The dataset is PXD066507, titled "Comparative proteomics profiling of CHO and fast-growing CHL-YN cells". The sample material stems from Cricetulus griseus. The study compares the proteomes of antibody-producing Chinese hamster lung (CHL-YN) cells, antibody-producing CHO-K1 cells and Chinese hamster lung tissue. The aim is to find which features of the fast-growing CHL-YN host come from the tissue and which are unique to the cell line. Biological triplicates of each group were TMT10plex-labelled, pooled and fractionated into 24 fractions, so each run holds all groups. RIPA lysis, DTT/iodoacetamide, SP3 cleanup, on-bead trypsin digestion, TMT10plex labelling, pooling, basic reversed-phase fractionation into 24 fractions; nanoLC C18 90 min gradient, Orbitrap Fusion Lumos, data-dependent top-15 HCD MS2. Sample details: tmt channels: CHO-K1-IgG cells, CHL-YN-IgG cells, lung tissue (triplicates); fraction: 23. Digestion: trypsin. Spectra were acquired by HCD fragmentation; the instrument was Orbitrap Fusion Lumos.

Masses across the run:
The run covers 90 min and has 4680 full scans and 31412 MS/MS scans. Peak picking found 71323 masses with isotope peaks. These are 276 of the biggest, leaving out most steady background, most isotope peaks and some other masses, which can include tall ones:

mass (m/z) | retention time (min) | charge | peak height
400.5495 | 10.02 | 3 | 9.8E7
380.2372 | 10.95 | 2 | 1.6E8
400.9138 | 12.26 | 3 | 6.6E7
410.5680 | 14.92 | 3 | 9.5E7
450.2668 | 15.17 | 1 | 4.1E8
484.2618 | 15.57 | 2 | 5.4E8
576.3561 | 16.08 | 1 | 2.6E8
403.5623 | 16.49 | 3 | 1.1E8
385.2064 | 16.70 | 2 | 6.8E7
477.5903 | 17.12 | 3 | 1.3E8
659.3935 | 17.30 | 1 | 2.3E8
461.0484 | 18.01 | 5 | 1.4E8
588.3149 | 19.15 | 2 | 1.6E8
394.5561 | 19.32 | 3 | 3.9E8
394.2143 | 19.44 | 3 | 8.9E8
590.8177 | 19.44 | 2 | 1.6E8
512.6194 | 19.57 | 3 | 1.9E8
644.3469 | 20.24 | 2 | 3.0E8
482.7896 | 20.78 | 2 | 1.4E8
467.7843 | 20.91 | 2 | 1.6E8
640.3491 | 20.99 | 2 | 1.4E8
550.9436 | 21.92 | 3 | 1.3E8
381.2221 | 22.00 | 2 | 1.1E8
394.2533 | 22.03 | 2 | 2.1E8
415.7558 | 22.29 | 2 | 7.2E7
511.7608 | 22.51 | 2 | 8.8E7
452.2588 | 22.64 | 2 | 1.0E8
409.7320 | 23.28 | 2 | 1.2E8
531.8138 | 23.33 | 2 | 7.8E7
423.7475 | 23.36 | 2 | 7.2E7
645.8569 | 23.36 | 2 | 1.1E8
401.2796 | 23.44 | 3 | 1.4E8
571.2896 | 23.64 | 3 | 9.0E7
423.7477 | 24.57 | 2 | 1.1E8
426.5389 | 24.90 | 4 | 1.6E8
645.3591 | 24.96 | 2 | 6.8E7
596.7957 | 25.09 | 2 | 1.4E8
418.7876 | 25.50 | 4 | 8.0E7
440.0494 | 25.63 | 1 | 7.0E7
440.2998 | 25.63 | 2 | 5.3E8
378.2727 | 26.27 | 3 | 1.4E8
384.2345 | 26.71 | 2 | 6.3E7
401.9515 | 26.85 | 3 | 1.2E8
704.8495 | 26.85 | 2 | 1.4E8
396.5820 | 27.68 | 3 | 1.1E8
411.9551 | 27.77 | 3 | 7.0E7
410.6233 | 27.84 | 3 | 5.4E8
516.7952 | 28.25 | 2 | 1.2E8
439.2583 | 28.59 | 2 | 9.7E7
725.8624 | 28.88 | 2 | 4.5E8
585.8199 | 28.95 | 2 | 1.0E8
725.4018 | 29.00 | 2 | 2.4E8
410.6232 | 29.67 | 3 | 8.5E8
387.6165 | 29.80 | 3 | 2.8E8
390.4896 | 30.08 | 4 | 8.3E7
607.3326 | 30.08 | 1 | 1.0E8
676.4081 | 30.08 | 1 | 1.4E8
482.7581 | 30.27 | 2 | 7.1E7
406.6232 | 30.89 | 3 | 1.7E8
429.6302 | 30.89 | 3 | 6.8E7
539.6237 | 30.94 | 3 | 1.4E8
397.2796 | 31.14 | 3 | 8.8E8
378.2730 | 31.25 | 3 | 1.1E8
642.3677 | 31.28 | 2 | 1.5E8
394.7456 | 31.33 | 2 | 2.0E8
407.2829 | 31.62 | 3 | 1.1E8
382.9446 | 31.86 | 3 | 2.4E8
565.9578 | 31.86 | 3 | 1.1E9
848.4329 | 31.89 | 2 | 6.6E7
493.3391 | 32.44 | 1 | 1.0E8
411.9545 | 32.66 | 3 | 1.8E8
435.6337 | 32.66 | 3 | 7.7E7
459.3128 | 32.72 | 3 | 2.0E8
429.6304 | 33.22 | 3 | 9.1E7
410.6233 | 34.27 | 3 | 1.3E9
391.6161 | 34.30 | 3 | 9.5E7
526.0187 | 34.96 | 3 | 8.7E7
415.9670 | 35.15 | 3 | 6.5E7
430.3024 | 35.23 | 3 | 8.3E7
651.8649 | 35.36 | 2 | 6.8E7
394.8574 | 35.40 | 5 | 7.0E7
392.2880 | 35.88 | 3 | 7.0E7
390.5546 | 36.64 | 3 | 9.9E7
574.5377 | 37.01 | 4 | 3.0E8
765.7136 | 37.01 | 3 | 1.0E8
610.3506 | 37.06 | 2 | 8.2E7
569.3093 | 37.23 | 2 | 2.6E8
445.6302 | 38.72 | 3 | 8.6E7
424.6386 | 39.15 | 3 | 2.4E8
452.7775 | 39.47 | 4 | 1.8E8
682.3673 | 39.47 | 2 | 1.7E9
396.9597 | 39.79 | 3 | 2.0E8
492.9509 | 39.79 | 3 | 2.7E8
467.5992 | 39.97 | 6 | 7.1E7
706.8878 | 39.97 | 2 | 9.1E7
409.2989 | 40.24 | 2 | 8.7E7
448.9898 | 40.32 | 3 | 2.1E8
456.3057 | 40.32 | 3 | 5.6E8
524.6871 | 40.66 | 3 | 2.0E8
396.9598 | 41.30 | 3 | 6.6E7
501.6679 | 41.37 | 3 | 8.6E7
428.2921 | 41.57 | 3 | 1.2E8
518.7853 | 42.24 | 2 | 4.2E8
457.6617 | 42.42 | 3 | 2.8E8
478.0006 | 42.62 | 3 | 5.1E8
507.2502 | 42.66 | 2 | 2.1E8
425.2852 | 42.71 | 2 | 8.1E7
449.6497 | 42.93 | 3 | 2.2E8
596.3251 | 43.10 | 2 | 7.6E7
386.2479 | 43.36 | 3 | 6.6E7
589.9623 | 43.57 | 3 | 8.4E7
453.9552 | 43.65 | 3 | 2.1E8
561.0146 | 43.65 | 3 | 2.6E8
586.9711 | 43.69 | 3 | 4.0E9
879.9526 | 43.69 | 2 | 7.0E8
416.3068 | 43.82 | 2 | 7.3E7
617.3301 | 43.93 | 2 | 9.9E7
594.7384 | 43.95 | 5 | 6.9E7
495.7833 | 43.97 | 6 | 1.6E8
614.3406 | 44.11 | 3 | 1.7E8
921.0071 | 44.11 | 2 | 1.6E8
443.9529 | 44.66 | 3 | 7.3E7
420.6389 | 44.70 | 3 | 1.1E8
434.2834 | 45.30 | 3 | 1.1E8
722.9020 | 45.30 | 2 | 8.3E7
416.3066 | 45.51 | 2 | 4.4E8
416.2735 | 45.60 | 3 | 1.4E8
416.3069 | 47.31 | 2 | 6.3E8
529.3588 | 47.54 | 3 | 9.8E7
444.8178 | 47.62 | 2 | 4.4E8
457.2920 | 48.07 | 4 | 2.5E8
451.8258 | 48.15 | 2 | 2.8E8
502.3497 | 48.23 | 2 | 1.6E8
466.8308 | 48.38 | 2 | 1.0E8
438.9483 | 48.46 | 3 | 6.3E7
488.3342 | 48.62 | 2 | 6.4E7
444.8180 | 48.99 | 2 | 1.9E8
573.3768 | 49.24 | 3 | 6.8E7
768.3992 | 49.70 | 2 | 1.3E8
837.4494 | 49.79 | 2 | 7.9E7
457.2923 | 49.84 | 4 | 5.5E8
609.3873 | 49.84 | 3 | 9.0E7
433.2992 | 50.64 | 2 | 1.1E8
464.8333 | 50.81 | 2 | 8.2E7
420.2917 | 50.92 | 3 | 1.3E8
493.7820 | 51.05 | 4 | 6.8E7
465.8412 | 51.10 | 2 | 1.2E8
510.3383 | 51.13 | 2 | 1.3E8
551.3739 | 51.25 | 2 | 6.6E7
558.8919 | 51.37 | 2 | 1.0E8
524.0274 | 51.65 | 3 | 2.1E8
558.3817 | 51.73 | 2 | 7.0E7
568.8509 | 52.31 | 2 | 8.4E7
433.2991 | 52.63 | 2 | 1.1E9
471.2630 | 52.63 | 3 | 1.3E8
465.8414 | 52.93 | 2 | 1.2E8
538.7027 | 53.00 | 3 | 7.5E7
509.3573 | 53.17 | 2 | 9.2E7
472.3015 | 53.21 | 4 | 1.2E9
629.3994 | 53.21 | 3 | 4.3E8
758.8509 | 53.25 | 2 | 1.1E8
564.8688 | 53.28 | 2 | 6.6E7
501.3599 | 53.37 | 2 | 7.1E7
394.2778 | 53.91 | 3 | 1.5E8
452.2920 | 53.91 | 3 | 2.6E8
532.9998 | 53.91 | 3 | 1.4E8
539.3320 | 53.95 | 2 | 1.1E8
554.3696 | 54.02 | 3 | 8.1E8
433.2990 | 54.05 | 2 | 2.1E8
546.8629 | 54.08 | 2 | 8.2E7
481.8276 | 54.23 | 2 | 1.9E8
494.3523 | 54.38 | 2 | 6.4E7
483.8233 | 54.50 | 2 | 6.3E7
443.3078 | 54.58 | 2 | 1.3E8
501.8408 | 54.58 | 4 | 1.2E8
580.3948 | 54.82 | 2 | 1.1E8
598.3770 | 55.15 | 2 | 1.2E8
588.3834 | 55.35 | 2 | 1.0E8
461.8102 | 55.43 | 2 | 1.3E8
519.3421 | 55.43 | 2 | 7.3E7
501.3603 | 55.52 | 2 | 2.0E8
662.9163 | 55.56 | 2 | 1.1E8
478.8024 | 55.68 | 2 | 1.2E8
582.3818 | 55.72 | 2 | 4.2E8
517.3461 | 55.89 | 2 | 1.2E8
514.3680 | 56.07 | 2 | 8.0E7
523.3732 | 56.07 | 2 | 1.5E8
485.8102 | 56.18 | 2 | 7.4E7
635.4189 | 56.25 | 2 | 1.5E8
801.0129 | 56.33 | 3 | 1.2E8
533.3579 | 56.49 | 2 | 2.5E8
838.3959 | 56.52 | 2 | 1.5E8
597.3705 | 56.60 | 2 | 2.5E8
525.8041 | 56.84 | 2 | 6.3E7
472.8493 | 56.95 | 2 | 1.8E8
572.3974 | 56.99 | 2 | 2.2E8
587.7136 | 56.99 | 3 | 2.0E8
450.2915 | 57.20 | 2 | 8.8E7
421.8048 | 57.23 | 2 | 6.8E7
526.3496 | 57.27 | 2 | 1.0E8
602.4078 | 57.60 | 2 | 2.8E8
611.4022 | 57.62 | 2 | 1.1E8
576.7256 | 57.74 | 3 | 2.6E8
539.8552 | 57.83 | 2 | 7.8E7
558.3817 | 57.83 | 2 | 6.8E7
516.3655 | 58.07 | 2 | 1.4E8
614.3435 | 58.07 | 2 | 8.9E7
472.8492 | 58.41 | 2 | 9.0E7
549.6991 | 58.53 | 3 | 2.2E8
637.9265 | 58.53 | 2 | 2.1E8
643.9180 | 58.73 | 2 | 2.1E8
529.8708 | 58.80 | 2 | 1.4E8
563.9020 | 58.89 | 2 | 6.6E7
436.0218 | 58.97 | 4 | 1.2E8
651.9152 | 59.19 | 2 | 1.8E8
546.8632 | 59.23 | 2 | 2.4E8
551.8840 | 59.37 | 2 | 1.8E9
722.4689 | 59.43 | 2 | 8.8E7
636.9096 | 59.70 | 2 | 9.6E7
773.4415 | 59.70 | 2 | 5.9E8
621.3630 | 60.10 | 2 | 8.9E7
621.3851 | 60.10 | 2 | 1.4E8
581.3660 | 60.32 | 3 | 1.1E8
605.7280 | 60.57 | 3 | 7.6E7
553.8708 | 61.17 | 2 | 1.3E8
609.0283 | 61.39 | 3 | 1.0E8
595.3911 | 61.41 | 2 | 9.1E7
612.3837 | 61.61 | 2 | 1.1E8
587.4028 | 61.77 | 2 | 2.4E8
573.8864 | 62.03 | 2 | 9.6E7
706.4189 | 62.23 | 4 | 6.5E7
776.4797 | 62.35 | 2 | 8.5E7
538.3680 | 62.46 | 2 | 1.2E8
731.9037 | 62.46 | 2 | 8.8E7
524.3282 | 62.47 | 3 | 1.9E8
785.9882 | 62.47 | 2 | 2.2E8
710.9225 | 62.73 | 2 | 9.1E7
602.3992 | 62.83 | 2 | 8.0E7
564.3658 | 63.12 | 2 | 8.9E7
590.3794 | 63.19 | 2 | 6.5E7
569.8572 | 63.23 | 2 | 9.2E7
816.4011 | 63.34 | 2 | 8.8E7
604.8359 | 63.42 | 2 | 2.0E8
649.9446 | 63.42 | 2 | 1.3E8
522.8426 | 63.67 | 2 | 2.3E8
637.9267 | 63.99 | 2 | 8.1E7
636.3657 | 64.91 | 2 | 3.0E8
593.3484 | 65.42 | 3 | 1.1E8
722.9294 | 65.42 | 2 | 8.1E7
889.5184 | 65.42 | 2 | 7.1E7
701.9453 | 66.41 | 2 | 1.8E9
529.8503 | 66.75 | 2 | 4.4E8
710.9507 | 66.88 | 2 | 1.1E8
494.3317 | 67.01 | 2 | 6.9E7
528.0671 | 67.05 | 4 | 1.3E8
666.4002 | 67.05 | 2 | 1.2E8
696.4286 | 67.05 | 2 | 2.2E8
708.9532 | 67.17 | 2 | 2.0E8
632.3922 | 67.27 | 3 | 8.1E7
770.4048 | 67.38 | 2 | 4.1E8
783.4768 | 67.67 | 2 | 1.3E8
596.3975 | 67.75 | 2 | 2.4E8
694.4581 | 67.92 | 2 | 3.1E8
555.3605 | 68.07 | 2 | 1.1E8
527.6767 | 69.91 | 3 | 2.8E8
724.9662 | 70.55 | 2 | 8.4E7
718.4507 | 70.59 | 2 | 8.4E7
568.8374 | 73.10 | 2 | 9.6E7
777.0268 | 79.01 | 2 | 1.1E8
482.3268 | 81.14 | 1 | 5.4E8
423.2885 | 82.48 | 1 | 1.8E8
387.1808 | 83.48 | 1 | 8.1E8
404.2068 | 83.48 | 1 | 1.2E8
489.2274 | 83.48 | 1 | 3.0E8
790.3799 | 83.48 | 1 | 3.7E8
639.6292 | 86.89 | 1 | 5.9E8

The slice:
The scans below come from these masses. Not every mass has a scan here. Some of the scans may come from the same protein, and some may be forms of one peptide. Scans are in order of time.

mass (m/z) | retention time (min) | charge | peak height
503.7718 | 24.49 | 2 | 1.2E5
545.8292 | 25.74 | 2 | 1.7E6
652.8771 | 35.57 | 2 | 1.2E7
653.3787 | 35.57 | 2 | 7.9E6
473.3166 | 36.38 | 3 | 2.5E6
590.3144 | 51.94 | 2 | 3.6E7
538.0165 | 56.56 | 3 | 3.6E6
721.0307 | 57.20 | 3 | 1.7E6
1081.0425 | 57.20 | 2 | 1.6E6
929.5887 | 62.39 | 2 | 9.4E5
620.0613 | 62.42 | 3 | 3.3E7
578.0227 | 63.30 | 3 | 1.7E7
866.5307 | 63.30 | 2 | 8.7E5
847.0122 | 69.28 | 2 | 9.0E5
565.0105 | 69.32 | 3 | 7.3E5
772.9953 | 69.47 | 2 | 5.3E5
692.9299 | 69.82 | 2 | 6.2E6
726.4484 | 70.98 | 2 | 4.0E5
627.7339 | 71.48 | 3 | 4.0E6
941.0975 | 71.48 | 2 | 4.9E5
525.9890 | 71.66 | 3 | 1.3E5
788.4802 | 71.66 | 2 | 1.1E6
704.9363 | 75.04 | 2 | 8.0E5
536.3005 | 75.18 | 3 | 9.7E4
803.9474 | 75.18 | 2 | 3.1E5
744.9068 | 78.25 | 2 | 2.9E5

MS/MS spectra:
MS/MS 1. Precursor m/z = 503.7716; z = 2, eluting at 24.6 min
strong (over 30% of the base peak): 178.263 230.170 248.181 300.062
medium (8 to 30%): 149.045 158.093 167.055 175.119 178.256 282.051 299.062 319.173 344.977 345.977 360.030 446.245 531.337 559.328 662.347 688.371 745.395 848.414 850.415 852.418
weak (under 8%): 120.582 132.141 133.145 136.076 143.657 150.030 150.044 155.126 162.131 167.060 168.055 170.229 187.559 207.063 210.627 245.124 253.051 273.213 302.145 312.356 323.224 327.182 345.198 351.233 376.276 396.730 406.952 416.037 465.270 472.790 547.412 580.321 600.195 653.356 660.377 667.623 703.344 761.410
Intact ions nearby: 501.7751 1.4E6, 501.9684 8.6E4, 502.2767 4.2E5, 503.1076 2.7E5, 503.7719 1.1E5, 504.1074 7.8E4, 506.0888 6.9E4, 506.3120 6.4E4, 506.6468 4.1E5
Ranking: {"(tmt)-DTLEGSR": "98%"}
Marked peaks:
* 158.093 = y1-NH3
* 175.119 = y1
* 230.170 = whole tag
* 245.124 = y2-NH3
* 302.145 = y3-NH3
* 319.173 = y3
* 345.198 = b1
* 446.245 = b2
* 531.337 = a3
* 559.328 = b3
* 660.377 = a4
* 662.347 = y6
* 688.371 = b4
* 745.395 = b5

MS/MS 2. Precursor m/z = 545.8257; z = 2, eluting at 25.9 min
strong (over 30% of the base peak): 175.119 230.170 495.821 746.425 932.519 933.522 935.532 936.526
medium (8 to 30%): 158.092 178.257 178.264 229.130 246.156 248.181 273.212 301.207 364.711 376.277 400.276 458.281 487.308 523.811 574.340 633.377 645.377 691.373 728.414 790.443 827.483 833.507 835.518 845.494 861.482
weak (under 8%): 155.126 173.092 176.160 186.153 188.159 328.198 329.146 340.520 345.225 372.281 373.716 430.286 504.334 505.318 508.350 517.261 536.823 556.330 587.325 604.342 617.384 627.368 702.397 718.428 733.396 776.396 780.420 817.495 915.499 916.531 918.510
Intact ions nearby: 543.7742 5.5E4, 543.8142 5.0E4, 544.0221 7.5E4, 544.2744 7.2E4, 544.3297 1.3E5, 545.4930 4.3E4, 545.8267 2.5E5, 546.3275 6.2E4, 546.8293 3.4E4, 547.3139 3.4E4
Ranking: {"(tmt)-AVSSATVAR": "99%"}
Marked peaks:
* 158.092 = y1-NH3
* 175.119 = y1
* 229.130 = y2-NH3
* 230.170 = whole tag
* 246.156 = y2
* 273.212 = a1
* 301.207 = b1
* 328.198 = y3-NH3
* 345.225 = y3
* 372.281 = a2
* 400.276 = b2
* 487.308 = b3
* 536.823 = p-H2O 2+
* 556.330 = b4-H2O
* 574.340 = b4
* 604.342 = y6
* 617.384 = a5
* 627.368 = b5-H2O
* 645.377 = b5
* 691.373 = y7
* 718.428 = a6
* 728.414 = b6-H2O
* 746.425 = b6
* 790.443 = y8
* 817.495 = a7
* 827.483 = b7-H2O
* 845.494 = b7
* 916.531 = b8

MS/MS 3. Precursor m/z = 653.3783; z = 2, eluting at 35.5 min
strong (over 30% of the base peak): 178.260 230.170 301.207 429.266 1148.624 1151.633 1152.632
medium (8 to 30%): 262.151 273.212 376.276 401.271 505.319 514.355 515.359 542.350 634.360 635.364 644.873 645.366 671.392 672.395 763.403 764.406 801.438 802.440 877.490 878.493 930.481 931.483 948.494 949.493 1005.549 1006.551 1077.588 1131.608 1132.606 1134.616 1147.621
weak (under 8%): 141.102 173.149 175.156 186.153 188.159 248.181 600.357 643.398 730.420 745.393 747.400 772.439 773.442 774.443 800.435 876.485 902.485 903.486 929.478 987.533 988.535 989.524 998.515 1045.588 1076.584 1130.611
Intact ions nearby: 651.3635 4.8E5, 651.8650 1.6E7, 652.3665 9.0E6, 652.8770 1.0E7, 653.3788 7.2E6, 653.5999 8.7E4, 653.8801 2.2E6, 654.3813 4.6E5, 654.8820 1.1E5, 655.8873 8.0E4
Ranking: {"(tmt)-AQIEEEK(tmt) isolated at M+1": "95%"}
Marked peaks:
* 230.170 = whole tag
* 273.212 = a1
* 301.207 = b1
* 376.276 = y1
* 401.271 = a2
* 429.266 = b2
* 505.319 = y2
* 514.355 = a3
* 515.359 = a3 iso1
* 542.350 = b3
* 634.360 = y3
* 635.364 = y3 iso1
* 643.398 = a4
* 671.392 = b4
* 672.395 = b4 iso1
* 745.393 = y4-H2O
* 763.403 = y4
* 764.406 = y4 iso1
* 772.439 = a5
* 773.442 = a5 iso1
* 800.435 = b5
* 801.438 = b5 iso1
* 802.440 = b5 iso2
* 876.485 = y5
* 877.490 = y5 iso1
* 929.478 = b6
* 930.481 = b6 iso1

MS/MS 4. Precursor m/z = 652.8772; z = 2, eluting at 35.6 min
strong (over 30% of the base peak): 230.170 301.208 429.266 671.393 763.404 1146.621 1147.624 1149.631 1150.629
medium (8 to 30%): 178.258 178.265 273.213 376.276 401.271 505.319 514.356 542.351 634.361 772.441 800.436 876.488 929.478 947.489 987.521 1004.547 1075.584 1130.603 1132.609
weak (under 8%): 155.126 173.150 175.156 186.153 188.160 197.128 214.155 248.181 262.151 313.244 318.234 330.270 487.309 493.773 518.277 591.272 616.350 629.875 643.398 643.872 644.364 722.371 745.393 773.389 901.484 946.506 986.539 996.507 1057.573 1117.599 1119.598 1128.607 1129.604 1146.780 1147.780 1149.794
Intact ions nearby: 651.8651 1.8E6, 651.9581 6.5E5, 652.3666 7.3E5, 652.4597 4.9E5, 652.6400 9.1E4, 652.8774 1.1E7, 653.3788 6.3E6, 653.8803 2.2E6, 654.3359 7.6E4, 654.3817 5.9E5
Ranking: {"(tmt)-AQLEEEK(tmt)": "50%", "(tmt)-AQIEEEK(tmt)": "50%"}
Leucine and isoleucine cannot be told apart here.
Marked peaks under the best match:
* 230.170 = whole tag
* 273.213 = a1
* 301.208 = b1
* 376.276 = y1
* 401.271 = a2
* 429.266 = b2
* 487.309 = y2-H2O
* 493.773 = y6-H2O 2+
* 505.319 = y2
* 514.356 = a3
* 542.351 = b3
* 616.350 = y3-H2O
* 634.361 = y3
* 643.398 = a4
* 643.872 = p-H2O 2+
* 644.364 = p-NH3 2+
* 671.393 = b4
* 745.393 = y4-H2O
* 763.404 = y4
* 772.441 = a5
* 800.436 = b5
* 876.488 = y5
* 901.484 = a6
* 929.478 = b6
* 986.539 = y6-H2O
* 987.521 = y6-NH3
* 1004.547 = y6

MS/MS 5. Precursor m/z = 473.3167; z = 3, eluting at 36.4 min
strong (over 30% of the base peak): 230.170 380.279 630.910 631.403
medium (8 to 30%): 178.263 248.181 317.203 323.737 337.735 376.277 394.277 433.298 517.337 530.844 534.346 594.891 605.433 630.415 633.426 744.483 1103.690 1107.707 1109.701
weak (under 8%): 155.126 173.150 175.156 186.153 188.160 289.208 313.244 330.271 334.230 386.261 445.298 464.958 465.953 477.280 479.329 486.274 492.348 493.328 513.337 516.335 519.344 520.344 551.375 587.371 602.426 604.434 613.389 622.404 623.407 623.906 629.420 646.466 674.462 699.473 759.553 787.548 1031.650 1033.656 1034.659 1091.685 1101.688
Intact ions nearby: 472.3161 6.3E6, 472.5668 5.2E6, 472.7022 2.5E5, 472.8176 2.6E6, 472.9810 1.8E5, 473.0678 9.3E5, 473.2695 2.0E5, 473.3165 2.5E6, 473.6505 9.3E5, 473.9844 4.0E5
Ranking: {"(tmt)-SK(tmt)LPTGK(tmt)": "99%"}
Marked peaks:
* 230.170 = whole tag
* 289.208 = a1
* 317.203 = b1
* 337.735 = b2 2+
* 376.277 = y1
* 394.277 = b3 2+
* 433.298 = y2
* 493.328 = b5 2+
* 516.335 = y3-H2O
* 534.346 = y3
* 551.375 = y6 2+
* 613.389 = y4-H2O
* 631.403 = y4
* 646.466 = a2
* 674.462 = b2
* 744.483 = y5
* 759.553 = a3
* 787.548 = b3

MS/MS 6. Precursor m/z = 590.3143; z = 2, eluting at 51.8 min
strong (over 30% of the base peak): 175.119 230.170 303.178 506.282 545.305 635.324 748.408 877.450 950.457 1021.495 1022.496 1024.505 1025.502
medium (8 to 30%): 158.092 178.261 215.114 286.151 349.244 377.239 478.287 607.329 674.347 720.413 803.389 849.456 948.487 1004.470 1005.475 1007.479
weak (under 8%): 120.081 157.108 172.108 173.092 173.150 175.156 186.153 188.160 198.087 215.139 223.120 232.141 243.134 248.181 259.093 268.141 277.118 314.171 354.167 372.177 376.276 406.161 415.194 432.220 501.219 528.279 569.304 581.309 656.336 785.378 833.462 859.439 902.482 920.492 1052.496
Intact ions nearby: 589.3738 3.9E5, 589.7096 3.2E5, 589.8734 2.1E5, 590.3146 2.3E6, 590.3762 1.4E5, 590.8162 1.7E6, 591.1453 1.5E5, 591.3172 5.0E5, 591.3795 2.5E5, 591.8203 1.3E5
Ranking: {"(tmt)-FEELEAGR": "99%"}
Marked peaks:
* 120.081 = Imm-F
* 157.108 = y1-H2O
* 158.092 = y1-NH3
* 175.119 = y1
* 215.114 = y2-NH3
* 215.139 = internal EL-CO
* 230.170 = whole tag
* 232.141 = y2
* 243.134 = internal EL
* 259.093 = internal EE
* 286.151 = y3-NH3
* 303.178 = y3
* 314.171 = internal LEA
* 349.244 = a1
* 354.167 = internal EEL-H2O
* 372.177 = internal EEL
* 377.239 = b1
* 415.194 = y4-NH3
* 432.220 = y4
* 478.287 = a2
* 501.219 = internal EELE
* 506.282 = b2
* 528.279 = y5-NH3
* 545.305 = y5
* 581.309 = p-H2O 2+
* 607.329 = a3
* 635.324 = b3
* 656.336 = y6-H2O
* 674.347 = y6
* 720.413 = a4
* 748.408 = b4
* 785.378 = y7-H2O
* 803.389 = y7
* 849.456 = a5
* 859.439 = b5-H2O
* 877.450 = b5
* 920.492 = a6
* 948.487 = b6

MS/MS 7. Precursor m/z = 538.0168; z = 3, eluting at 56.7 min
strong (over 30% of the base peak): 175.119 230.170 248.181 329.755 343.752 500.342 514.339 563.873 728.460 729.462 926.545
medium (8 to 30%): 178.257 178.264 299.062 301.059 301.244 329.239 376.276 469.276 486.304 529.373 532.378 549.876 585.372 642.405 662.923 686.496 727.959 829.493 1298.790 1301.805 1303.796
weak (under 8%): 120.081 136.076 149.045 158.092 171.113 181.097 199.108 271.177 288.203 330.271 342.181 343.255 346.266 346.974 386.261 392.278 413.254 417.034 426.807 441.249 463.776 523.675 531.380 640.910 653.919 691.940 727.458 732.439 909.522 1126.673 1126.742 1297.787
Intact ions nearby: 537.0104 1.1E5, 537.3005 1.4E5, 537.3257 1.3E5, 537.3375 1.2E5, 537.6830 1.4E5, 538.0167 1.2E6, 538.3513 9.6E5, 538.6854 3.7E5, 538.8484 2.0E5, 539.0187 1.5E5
Ranking: {"(tmt)-VK(tmt)PPFVPTIR": "99%"}
Marked peaks:
* 120.081 = Imm-F
* 158.092 = y1-NH3
* 171.113 = internal PT-CO
* 175.119 = y1
* 181.097 = internal PT-H2O
* 199.108 = internal PT
* 230.170 = whole tag
* 271.177 = y2-NH3
* 288.203 = y2
* 301.244 = a1
* 329.239 = b1
* 342.181 = internal PPF
* 343.752 = b2 2+
* 392.278 = b3 2+
* 441.249 = internal PPFV
* 463.776 = y8 2+
* 469.276 = y4-NH3
* 486.304 = y4
* 514.339 = b5 2+
* 563.873 = b6 2+
* 585.372 = y5
* 642.405 = y9 2+
* 653.919 = b8-H2O 2+
* 662.923 = b8 2+
* 686.496 = b2
* 732.439 = y6
* 829.493 = y7
* 909.522 = y8-NH3
* 926.545 = y8
* 1126.742 = b6

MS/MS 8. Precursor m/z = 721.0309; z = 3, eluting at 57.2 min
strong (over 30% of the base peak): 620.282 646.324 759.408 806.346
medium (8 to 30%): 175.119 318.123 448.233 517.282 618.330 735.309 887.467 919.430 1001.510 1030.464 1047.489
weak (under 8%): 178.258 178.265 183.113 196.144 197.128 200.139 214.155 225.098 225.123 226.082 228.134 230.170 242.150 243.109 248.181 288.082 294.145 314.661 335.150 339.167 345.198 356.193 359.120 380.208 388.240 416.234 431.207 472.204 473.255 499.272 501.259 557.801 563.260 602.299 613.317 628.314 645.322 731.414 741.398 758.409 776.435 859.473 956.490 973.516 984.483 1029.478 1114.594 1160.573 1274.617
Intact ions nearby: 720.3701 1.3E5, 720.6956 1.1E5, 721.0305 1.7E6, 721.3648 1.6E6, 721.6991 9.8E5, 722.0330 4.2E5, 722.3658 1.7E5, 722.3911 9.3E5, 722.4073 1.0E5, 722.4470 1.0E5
Ranking: {"(tmt)-DATEIQNIQIADGDIC(cam)R": "99%"}
Marked peaks:
* 175.119 = y1
* 200.139 = internal NI-CO
* 214.155 = internal IQ-CO
* 228.134 = internal NI
* 230.170 = whole tag
* 242.150 = internal IQ
* 243.109 = internal QN
* 288.082 = internal DGD
* 318.123 = y2-NH3
* 335.150 = y2
* 345.198 = b1
* 356.193 = internal IQN
* 359.120 = internal ADGD
* 388.240 = a2
* 416.234 = b2
* 431.207 = y3-NH3
* 448.233 = y3
* 499.272 = b3-H2O
* 517.282 = b3
* 563.260 = y4
* 618.330 = a4
* 620.282 = y5
* 628.314 = b4-H2O
* 646.324 = b4
* 731.414 = a5
* 735.309 = y6
* 741.398 = b5-H2O
* 759.408 = b5
* 806.346 = y7
* 859.473 = a6
* 887.467 = b6
* 919.430 = y8
* 973.516 = a7
* 984.483 = b7-NH3
* 1001.510 = b7
* 1029.478 = y9-H2O
* 1030.464 = y9-NH3
* 1047.489 = y9
* 1114.594 = b8
* 1160.573 = y10
* 1274.617 = y11

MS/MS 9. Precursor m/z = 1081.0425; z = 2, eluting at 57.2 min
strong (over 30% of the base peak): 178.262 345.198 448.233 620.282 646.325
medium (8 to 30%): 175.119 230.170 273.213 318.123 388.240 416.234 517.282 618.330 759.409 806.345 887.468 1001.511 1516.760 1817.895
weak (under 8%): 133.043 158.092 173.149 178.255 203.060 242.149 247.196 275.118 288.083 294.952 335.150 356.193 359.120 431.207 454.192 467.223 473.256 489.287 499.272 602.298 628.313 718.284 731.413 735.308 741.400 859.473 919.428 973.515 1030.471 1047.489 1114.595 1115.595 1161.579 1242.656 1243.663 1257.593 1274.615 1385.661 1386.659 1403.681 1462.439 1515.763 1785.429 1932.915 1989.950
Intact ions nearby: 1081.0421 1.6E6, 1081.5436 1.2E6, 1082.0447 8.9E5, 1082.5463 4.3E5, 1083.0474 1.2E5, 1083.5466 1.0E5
Same neutral mass as scan 8, at another charge and at about the same time. Recurring here: scan 8's y2, y3, y5, y6, y7, y8, y9 and y11.
Ranking: {"(tmt)-DATEIQNIQIADGDIC(cam)R": "99%"}
Marked peaks:
* 133.043 = Imm-C(cam)
* 158.092 = y1-NH3
* 175.119 = y1
* 230.170 = whole tag
* 242.149 = internal IQ
* 288.083 = internal DGD
* 318.123 = y2-NH3
* 335.150 = y2
* 345.198 = b1
* 356.193 = internal IQN
* 359.120 = internal ADGD
* 388.240 = a2
* 416.234 = b2
* 431.207 = y3-NH3
* 448.233 = y3
* 489.287 = a3
* 499.272 = b3-H2O
* 517.282 = b3
* 618.330 = a4
* 620.282 = y5
* 628.313 = b4-H2O
* 646.325 = b4
* 718.284 = y6-NH3
* 731.413 = a5
* 735.308 = y6
* 741.400 = b5-H2O
* 759.409 = b5
* 806.345 = y7
* 859.473 = a6
* 887.468 = b6
* 919.428 = y8
* 973.515 = a7
* 1001.511 = b7
* 1030.471 = y9-NH3
* 1047.489 = y9
* 1114.595 = b8
* 1115.595 = b8 iso1
* 1242.656 = b9
* 1243.663 = b9 iso1
* 1257.593 = y11-NH3
* 1274.615 = y11
* 1515.763 = y13

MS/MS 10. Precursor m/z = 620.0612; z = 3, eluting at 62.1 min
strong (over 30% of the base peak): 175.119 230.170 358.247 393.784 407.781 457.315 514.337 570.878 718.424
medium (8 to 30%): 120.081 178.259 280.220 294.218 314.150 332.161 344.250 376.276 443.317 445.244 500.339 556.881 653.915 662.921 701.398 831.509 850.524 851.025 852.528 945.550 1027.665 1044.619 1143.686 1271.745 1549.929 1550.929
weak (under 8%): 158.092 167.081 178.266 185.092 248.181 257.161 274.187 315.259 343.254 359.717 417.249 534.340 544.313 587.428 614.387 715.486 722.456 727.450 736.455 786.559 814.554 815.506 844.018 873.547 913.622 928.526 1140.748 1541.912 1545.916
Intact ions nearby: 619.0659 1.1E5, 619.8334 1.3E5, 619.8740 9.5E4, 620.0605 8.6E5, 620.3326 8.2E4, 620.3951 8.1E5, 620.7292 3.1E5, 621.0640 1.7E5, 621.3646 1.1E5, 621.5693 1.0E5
Ranking: {"(tmt)-K(tmt)QVVNIPSFIVR": "99%"}
Marked peaks:
* 120.081 = Imm-F
* 158.092 = y1-NH3
* 167.081 = internal PS-H2O
* 175.119 = y1
* 185.092 = internal PS
* 230.170 = whole tag
* 257.161 = y2-NH3
* 274.187 = y2
* 294.218 = b1 2+
* 314.150 = internal PSF-H2O
* 332.161 = internal PSF
* 358.247 = b2 2+
* 359.717 = y6 2+
* 407.781 = b3 2+
* 445.244 = internal IPSF
* 457.315 = b4 2+
* 514.337 = b5 2+
* 534.340 = y4
* 544.313 = internal PSFIV
* 570.878 = b6 2+
* 587.428 = b1
* 614.387 = p-NH3 3+
* 653.915 = b8-H2O 2+
* 662.921 = b8 2+
* 701.398 = y6-NH3
* 715.486 = b2
* 718.424 = y6
* 727.450 = b9-H2O 2+
* 736.455 = b9 2+
* 786.559 = a3
* 814.554 = b3
* 831.509 = y7
* 913.622 = b4
* 928.526 = y8-NH3
* 945.550 = y8
* 1027.665 = b5
* 1044.619 = y9
* 1140.748 = b6
* 1143.686 = y10
* 1271.745 = y11

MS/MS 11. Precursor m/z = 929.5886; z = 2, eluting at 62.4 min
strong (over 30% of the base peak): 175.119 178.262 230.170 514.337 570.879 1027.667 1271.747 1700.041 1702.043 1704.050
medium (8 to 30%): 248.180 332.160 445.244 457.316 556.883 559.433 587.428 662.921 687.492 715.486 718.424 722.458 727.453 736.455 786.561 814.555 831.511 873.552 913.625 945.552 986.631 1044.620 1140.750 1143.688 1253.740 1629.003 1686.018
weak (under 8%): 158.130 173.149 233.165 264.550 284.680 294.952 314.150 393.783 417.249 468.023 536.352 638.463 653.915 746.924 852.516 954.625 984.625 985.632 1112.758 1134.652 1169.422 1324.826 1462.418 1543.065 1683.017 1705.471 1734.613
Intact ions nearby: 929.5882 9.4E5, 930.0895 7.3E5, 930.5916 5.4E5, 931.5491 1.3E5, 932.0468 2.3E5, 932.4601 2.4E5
The same neutral mass as scan 10, at another charge and at about the same time. Shared peaks include that scan's b9 2+, y1, y6, y7, y8, y9, y10 and y11.
Ranking: {"(tmt)-K(tmt)QVVNIPSFIVR": "99%"}
Marked peaks:
* 175.119 = y1
* 230.170 = whole tag
* 314.150 = internal PSF-H2O
* 332.160 = internal PSF
* 445.244 = internal IPSF
* 559.433 = a1
* 570.879 = b6 2+
* 587.428 = b1
* 653.915 = b8-H2O 2+
* 662.921 = b8 2+
* 687.492 = a2
* 715.486 = b2
* 718.424 = y6
* 727.453 = b9-H2O 2+
* 736.455 = b9 2+
* 786.561 = a3
* 814.555 = b3
* 831.511 = y7
* 913.625 = b4
* 945.552 = y8
* 1027.667 = b5
* 1044.620 = y9
* 1112.758 = a6
* 1140.750 = b6
* 1143.688 = y10
* 1253.740 = y11-H2O
* 1271.747 = y11
* 1324.826 = b8

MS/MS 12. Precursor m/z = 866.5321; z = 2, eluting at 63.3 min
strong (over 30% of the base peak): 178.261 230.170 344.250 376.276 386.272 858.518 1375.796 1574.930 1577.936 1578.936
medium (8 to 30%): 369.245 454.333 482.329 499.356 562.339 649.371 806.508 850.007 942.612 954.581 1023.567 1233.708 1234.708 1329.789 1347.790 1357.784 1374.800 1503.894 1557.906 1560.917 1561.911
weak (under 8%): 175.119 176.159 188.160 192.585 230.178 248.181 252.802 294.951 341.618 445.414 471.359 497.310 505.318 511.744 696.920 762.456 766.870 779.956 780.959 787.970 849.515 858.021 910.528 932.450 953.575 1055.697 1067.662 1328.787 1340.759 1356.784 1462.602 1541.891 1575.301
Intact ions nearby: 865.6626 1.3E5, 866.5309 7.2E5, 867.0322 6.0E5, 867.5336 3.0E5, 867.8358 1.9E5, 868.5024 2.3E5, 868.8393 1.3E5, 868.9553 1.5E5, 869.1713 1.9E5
Ranking: {"(tmt)-RLPLNFLSGEK(tmt)": "99%"}
Marked peaks:
* 230.170 = whole tag
* 376.276 = y1
* 386.272 = b1
* 471.359 = a2
* 482.329 = b2-NH3
* 499.356 = b2
* 505.318 = y2
* 562.339 = y3
* 649.371 = y4
* 762.456 = y5
* 806.508 = b5-NH3
* 858.021 = p-NH3 2+
* 953.575 = b6-NH3
* 1023.567 = y7
* 1233.708 = y9
* 1328.787 = y10-H2O
* 1356.784 = b10

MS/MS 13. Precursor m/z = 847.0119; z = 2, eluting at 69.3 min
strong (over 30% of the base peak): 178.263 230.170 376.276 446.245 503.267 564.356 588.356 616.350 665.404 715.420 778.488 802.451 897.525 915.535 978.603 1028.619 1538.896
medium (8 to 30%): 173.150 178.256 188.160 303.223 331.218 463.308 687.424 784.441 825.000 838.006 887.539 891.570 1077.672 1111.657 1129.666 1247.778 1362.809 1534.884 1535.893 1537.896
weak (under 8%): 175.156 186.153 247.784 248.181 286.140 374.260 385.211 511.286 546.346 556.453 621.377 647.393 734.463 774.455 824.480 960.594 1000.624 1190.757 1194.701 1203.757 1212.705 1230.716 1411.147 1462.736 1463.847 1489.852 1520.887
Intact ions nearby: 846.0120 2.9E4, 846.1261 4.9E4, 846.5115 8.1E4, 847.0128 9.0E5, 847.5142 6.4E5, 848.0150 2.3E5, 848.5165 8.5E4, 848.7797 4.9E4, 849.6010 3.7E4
Ranking: {"(tmt)-TDGLVSLLTTSK(tmt)": "99%"}
Marked peaks:
* 230.170 = whole tag
* 286.140 = internal DGL
* 303.223 = a1
* 331.218 = b1
* 376.276 = y1
* 385.211 = internal DGLV
* 446.245 = b2
* 463.308 = y2
* 503.267 = b3
* 546.346 = y3-H2O
* 564.356 = y3
* 588.356 = a4
* 616.350 = b4
* 647.393 = y4-H2O
* 665.404 = y4
* 687.424 = a5
* 715.420 = b5
* 774.455 = a6
* 778.488 = y5
* 784.441 = b6-H2O
* 802.451 = b6
* 838.006 = p-H2O 2+
* 887.539 = a7
* 891.570 = y6
* 897.525 = b7-H2O
* 915.535 = b7
* 960.594 = y7-H2O
* 978.603 = y7
* 1000.624 = a8
* 1028.619 = b8
* 1077.672 = y8
* 1111.657 = b9-H2O
* 1129.666 = b9
* 1190.757 = y9
* 1212.705 = b10-H2O
* 1230.716 = b10
* 1247.778 = y10
* 1362.809 = y11

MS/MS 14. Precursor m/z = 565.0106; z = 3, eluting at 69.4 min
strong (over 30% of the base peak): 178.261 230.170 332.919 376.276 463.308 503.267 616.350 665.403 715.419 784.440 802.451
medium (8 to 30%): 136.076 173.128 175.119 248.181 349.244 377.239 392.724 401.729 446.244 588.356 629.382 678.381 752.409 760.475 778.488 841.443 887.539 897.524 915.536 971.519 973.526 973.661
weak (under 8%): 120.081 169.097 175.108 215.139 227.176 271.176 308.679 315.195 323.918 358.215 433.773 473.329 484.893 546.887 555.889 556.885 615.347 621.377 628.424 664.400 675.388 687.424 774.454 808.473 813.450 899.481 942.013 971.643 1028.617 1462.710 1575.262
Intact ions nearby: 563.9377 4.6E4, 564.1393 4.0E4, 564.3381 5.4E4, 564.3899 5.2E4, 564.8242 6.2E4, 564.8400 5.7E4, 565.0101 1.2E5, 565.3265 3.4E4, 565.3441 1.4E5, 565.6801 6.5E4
The same neutral mass as scan 13, in a different charge state and at about the same time. Shared peaks include scan 13's b5, b6, b7, b8, y1, y2, y4 and y5.
Ranking: {"(tmt)-TDGLVSLLTTSK(tmt)": "99%"}
Marked peaks:
* 215.139 = internal LT
* 227.176 = internal LL
* 230.170 = whole tag
* 376.276 = y1
* 446.244 = b2
* 463.308 = y2
* 503.267 = b3
* 588.356 = a4
* 616.350 = b4
* 665.403 = y4
* 687.424 = a5
* 715.419 = b5
* 760.475 = y5-H2O
* 774.454 = a6
* 778.488 = y5
* 784.440 = b6-H2O
* 802.451 = b6
* 887.539 = a7
* 897.524 = b7-H2O
* 915.536 = b7
* 1028.617 = b8

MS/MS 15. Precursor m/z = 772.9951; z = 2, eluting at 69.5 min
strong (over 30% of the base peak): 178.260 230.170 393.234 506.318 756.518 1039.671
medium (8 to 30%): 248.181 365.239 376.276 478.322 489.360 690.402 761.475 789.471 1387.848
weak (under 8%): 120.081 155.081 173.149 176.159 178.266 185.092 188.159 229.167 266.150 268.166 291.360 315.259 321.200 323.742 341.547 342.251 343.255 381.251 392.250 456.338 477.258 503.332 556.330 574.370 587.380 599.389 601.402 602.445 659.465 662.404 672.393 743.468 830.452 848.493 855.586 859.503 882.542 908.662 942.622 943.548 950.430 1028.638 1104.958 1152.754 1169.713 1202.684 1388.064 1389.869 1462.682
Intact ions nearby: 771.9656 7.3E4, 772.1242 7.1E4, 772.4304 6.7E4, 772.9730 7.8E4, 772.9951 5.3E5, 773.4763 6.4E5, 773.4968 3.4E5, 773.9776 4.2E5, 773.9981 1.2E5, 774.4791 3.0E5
Ranking: {"(tmt)-YLPSVPGLLK(tmt)": "99%"}
Marked peaks:
* 155.081 = internal PG
* 185.092 = internal PS
* 230.170 = whole tag
* 268.166 = internal PGL
* 365.239 = a1
* 376.276 = y1
* 381.251 = internal PGLL
* 393.234 = b1
* 478.322 = a2
* 489.360 = y2
* 506.318 = b2
* 602.445 = y3
* 659.465 = y4
* 662.404 = a4
* 672.393 = b4-H2O
* 690.402 = b4
* 756.518 = y5
* 761.475 = a5
* 789.471 = b5
* 855.586 = y6
* 942.622 = y7
* 943.548 = b7
* 1039.671 = y8
* 1152.754 = y9
* 1169.713 = b9

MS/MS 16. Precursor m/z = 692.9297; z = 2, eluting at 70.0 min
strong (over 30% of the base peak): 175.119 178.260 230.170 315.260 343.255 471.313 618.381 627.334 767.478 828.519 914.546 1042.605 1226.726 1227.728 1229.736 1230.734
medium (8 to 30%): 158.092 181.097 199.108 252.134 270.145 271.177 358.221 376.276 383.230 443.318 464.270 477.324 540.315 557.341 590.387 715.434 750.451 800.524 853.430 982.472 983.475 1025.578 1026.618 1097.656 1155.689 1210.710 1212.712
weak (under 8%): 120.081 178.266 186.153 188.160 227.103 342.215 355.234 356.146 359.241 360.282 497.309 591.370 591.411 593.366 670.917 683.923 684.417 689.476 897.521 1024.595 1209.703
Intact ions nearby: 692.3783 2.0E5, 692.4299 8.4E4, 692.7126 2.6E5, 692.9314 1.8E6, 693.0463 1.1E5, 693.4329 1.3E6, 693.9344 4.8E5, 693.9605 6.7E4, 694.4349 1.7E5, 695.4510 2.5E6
Ranking: {"(tmt)-LQFPLPTALR": "99%"}
Marked peaks:
* 120.081 = Imm-F
* 158.092 = y1-NH3
* 175.119 = y1
* 181.097 = internal PT-H2O
* 199.108 = internal PT
* 230.170 = whole tag
* 252.134 = internal PTA-H2O
* 270.145 = internal PTA
* 271.177 = y2-NH3
* 315.260 = a1
* 342.215 = y3-NH3
* 343.255 = b1
* 359.241 = y3
* 383.230 = internal LPTA
* 443.318 = a2
* 471.313 = b2
* 540.315 = y5-NH3
* 557.341 = y5
* 590.387 = a3
* 593.366 = internal PLPTAL
* 618.381 = b3
* 683.923 = p-H2O 2+
* 684.417 = p-NH3 2+
* 715.434 = b4
* 750.451 = y7-NH3
* 767.478 = y7
* 800.524 = a5
* 828.519 = b5
* 897.521 = y8-NH3
* 914.546 = y8
* 1024.595 = y9-H2O
* 1025.578 = y9-NH3
* 1026.618 = b7
* 1042.605 = y9
* 1097.656 = b8
Likely also present: (tmt)-SFYPEEVSSMVLTK(tmt), 3+, precursor 692.38. Ions: y1 376.276, b2 464.270, y2 477.324, b3 627.334, y4 689.476, b5 853.430, b6 982.472

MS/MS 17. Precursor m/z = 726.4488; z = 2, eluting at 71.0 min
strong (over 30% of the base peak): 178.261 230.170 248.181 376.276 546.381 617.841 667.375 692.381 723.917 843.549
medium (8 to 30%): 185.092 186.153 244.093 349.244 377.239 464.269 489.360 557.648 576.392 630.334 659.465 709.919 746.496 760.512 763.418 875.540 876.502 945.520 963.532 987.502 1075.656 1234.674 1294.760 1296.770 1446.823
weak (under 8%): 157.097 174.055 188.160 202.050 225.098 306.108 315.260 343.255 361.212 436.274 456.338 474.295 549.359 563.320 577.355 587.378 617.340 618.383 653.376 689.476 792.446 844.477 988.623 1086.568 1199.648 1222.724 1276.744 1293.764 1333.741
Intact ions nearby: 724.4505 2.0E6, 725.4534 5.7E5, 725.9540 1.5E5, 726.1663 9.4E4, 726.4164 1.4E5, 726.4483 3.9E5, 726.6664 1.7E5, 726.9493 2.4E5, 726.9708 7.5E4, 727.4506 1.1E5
Ranking: {"(tmt)-FSLDALSLK(tmt)": "99%"}
Marked peaks:
* 230.170 = whole tag
* 349.244 = a1
* 376.276 = y1
* 377.239 = b1
* 436.274 = a2
* 464.269 = b2
* 489.360 = y2
* 549.359 = a3
* 576.392 = y3
* 577.355 = b3
* 689.476 = y4
* 692.381 = b4
* 760.512 = y5
* 763.418 = b5
* 875.540 = y6
* 876.502 = b6
* 945.520 = b7-H2O
* 963.532 = b7
* 988.623 = y7
* 1075.656 = y8

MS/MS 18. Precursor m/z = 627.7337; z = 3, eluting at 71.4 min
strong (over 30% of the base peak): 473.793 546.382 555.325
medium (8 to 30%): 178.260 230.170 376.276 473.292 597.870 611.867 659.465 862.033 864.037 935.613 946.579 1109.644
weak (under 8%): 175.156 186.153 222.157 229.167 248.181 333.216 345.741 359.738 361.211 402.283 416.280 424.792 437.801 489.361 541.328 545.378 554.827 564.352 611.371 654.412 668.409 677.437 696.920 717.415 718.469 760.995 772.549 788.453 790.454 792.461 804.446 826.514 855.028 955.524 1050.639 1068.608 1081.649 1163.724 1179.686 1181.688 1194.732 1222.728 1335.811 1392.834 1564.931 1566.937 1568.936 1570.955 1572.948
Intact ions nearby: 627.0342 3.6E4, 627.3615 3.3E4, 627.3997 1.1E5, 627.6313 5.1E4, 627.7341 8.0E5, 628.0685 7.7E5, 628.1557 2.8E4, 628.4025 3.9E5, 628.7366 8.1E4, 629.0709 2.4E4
Ranking: {"(tmt)-MK(tmt)LDYILGLK(tmt)": "99%"}
Marked peaks:
* 230.170 = whole tag
* 333.216 = a1
* 359.738 = b2 2+
* 361.211 = b1
* 376.276 = y1
* 416.280 = b3 2+
* 473.793 = b4 2+
* 489.361 = y2
* 546.382 = y3
* 555.325 = b5 2+
* 611.867 = b6 2+
* 659.465 = y4
* 668.409 = b7 2+
* 696.920 = b8 2+
* 718.469 = b2
* 760.995 = y9 2+
* 772.549 = y5
* 935.613 = y6
* 946.579 = b4
* 1050.639 = y7
* 1081.649 = a5
* 1109.644 = b5
* 1163.724 = y8
* 1194.732 = a6
* 1222.728 = b6
* 1335.811 = b7
* 1392.834 = b8

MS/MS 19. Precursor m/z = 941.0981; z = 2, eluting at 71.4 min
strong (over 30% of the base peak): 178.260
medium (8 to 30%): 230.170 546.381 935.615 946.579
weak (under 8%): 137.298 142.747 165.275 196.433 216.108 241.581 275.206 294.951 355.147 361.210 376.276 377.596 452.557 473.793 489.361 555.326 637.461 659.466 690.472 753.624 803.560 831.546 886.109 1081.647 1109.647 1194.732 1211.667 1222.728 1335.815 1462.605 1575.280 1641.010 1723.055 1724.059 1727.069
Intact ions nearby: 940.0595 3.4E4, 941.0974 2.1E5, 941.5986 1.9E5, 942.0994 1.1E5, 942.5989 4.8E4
Same neutral mass as scan 18, in a different charge state and at about the same time. The peaks in common include scan 18's b5 2+, b6, b7, y1, y2, y3, y4 and y6.
Ranking: {"(tmt)-MK(tmt)LDYILGLK(tmt)": "99%"}
Marked peaks:
* 230.170 = whole tag
* 361.210 = b1
* 376.276 = y1
* 489.361 = y2
* 546.381 = y3
* 555.326 = b5 2+
* 659.466 = y4
* 690.472 = a2
* 803.560 = a3
* 831.546 = b3
* 935.615 = y6
* 946.579 = b4
* 1081.647 = a5
* 1109.647 = b5
* 1194.732 = a6
* 1222.728 = b6
* 1335.815 = b7

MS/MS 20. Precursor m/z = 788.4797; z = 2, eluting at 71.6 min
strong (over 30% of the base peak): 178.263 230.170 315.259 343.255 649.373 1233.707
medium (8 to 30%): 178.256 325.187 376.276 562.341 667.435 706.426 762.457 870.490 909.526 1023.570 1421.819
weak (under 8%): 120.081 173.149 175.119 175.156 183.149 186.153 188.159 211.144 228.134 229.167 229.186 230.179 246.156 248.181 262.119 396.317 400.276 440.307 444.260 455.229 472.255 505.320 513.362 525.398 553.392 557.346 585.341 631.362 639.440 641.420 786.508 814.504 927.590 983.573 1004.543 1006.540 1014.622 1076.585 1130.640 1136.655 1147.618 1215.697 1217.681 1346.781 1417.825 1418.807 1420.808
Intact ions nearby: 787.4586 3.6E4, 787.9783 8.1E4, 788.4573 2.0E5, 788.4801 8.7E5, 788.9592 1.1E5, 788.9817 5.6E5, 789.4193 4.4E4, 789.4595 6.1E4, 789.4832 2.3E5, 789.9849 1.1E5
Against scan 12, this peptide measures about 156.10 Da lighter. The peaks in common include scan 12's y1, y2, y3, y4, y5, y7 and y9. Shifted by that mass: scan 12's b2 to 343.255 (b1 here).
Ranking: {"(tmt)-LPLNFLSGEK(tmt)": "99%"}
Marked peaks:
* 120.081 = Imm-F
* 183.149 = internal PL-CO
* 211.144 = internal PL
* 228.134 = internal LN
* 230.170 = whole tag
* 262.119 = internal NF
* 315.259 = a1
* 325.187 = internal PLN
* 343.255 = b1
* 376.276 = y1
* 440.307 = b2
* 472.255 = internal PLNF
* 505.320 = y2
* 525.398 = a3
* 553.392 = b3
* 562.341 = y3
* 585.341 = internal PLNFL
* 631.362 = y4-H2O
* 639.440 = a4
* 649.373 = y4
* 667.435 = b4
* 762.457 = y5
* 786.508 = a5
* 814.504 = b5
* 909.526 = y6
* 927.590 = b6
* 1006.540 = y7-NH3
* 1014.622 = b7
* 1023.570 = y7
* 1136.655 = y8
* 1215.697 = y9-H2O
* 1233.707 = y9

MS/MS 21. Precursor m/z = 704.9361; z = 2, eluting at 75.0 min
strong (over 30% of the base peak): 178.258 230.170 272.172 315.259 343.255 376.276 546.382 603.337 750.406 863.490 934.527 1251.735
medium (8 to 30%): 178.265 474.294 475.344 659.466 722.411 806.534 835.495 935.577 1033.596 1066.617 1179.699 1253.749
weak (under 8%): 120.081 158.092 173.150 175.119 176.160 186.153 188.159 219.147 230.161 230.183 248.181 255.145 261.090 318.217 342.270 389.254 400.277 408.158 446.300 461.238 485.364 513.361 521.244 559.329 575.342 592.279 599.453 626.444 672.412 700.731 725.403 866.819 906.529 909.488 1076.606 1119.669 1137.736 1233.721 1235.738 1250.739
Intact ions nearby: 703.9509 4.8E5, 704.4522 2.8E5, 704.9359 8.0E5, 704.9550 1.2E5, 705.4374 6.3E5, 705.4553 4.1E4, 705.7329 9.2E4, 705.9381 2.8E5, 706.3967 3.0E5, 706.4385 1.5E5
Ranking: {"(tmt)-IMEFLAVK(tmt)": "99%"}
Marked peaks:
* 120.081 = Imm-F
* 230.170 = whole tag
* 261.090 = internal ME
* 315.259 = a1
* 343.255 = b1
* 376.276 = y1
* 408.158 = internal MEF
* 446.300 = a2
* 461.238 = internal EFLA
* 474.294 = b2
* 475.344 = y2
* 521.244 = internal MEFL
* 546.382 = y3
* 575.342 = a3
* 603.337 = b3
* 659.466 = y4
* 722.411 = a4
* 750.406 = b4
* 806.534 = y5
* 835.495 = a5
* 863.490 = b5
* 906.529 = a6
* 934.527 = b6
* 935.577 = y6
* 1033.596 = b7
* 1066.617 = y7

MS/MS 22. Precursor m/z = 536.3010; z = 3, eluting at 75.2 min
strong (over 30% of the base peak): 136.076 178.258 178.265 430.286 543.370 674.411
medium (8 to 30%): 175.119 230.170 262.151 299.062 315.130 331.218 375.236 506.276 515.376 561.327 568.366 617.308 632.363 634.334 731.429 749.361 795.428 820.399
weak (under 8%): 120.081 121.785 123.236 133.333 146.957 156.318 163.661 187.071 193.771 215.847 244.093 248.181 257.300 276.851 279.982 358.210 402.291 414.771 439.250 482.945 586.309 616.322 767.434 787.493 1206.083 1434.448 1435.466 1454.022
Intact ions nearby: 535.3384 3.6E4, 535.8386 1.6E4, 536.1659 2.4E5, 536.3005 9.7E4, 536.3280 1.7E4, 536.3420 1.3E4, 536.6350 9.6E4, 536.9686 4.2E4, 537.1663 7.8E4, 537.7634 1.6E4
Ranking: {"(tmt)-TVLMLADQMISR": "99%"}
Marked peaks:
* 175.119 = y1
* 187.071 = internal AD
* 230.170 = whole tag
* 244.093 = internal DQ
* 262.151 = y2
* 315.130 = internal ADQ
* 331.218 = b1
* 358.210 = y3-NH3
* 375.236 = y3
* 402.291 = a2
* 430.286 = b2
* 506.276 = y4
* 515.376 = a3
* 543.370 = b3
* 616.322 = y5-H2O
* 617.308 = y5-NH3
* 634.334 = y5
* 674.411 = b4
* 749.361 = y6
* 787.493 = b5
* 820.399 = y7

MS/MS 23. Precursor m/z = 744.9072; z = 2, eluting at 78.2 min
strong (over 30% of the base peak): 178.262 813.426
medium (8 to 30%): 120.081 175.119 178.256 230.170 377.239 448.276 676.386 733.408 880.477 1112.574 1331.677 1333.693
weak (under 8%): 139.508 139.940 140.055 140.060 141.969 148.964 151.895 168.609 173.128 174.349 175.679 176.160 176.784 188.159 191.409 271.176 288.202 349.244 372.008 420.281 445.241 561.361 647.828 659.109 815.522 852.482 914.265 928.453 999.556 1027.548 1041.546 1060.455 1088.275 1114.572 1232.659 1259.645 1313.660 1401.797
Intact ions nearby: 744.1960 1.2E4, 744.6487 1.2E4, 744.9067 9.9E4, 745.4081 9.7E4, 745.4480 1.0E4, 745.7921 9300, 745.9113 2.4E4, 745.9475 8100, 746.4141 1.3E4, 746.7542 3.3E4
Ranking: {"(tmt)-FALDGFFSSIR": "99%"}
Marked peaks:
* 120.081 = Imm-F
* 175.119 = y1
* 230.170 = whole tag
* 271.176 = y2-NH3
* 288.202 = y2
* 349.244 = a1
* 377.239 = b1
* 420.281 = a2
* 445.241 = y4-NH3
* 448.276 = b2
* 561.361 = b3
* 676.386 = b4
* 733.408 = b5
* 813.426 = y7
* 852.482 = a6
* 880.477 = b6
* 928.453 = y8
* 999.556 = a7
* 1027.548 = b7
* 1041.546 = y9
* 1112.574 = y10
* 1114.572 = b8

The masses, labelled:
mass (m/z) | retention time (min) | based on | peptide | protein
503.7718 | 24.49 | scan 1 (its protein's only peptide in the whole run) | (tmt)-DTLEGSR | Ankrd11 (rests on one peptide)
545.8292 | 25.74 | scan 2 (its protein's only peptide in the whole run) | (tmt)-AVSSATVAR | Mcm8 (rests on one peptide)
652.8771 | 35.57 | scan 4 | (tmt)-AQLEEEK(tmt) (I or L uncertain) | Naa15
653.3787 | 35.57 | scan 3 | (tmt)-AQIEEEK(tmt) isolated at M+1 | Naa15
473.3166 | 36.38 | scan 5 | (tmt)-SK(tmt)LPTGK(tmt) | Dync1li1
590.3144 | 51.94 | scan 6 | (tmt)-FEELEAGR | Galactokinase (G3HTU8)
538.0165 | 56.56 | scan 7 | (tmt)-VK(tmt)PPFVPTIR | Serine/threonine-protein kinase N2 (A0A061ILT0)
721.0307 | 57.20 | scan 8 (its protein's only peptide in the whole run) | (tmt)-DATEIQNIQIADGDIC(cam)R | Vps26c (rests on one peptide)
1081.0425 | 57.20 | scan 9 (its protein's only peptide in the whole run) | (tmt)-DATEIQNIQIADGDIC(cam)R | Vps26c (rests on one peptide)
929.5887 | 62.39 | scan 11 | (tmt)-K(tmt)QVVNIPSFIVR | Rps9
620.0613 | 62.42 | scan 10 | (tmt)-K(tmt)QVVNIPSFIVR | Rps9
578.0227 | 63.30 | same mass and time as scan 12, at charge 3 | (tmt)-RLPLNFLSGEK(tmt) | Naa15
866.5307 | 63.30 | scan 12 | (tmt)-RLPLNFLSGEK(tmt) | Naa15
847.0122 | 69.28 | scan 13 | (tmt)-TDGLVSLLTTSK(tmt) | Galactokinase (G3HTU8)
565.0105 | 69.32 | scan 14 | (tmt)-TDGLVSLLTTSK(tmt) | Galactokinase (G3HTU8)
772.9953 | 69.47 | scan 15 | (tmt)-YLPSVPGLLK(tmt) | Maob
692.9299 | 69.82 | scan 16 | (tmt)-LQFPLPTALR | Galactokinase (G3HTU8)
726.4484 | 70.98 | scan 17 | (tmt)-FSLDALSLK(tmt) | Dync1li1
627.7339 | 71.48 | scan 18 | (tmt)-MK(tmt)LDYILGLK(tmt) | Rps9
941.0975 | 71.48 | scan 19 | (tmt)-MK(tmt)LDYILGLK(tmt) | Rps9
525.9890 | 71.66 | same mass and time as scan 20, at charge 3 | (tmt)-LPLNFLSGEK(tmt) | Naa15
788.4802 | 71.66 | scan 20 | (tmt)-LPLNFLSGEK(tmt) | Naa15
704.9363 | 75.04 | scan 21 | (tmt)-IMEFLAVK(tmt) | 11-beta-hydroxysteroid dehydrogenase 1 (G3H2M5)
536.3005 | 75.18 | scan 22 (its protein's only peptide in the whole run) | (tmt)-TVLMLADQMISR | Csnk1a1 (rests on one peptide)
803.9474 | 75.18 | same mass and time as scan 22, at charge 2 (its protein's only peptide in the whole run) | (tmt)-TVLMLADQMISR | Csnk1a1 (rests on one peptide)
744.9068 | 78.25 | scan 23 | (tmt)-FALDGFFSSIR | 11-beta-hydroxysteroid dehydrogenase 1 (G3H2M5)

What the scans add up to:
- Scans 3, 4, 12 and 20: 4 peptides of N-alpha-acetyltransferase 15, NatA auxiliary subunit isoform X2 (Naa15, A0A8C2MAB8). These scans cover residues 295-305 and 606-612 of its 865 residues.
- Scans 5 and 17: 2 peptides of Dynein light intermediate chain (Dync1li1, A0A8C2QLB3). These scans cover residues 62-68 and 134-142 of its 523 residues.
- Scans 6, 13, 14 and 16: 3 peptides of Galactokinase (I79_014328, G3HTU8). These scans cover residues 74-85, 93-102 and 265-272 of its 397 residues.
- Scans 10, 11, 18 and 19: 2 peptides of Small ribosomal subunit protein uS4 (Rps9, A0A3L7H764). These scans cover residues 92-101 and 139-150 of its 194 residues.
- Scans 21 and 23: 2 peptides of 11-beta-hydroxysteroid dehydrogenase 1 (I79_004441, G3H2M5). These scans cover residues 187-197 and 274-281 of its 681 residues.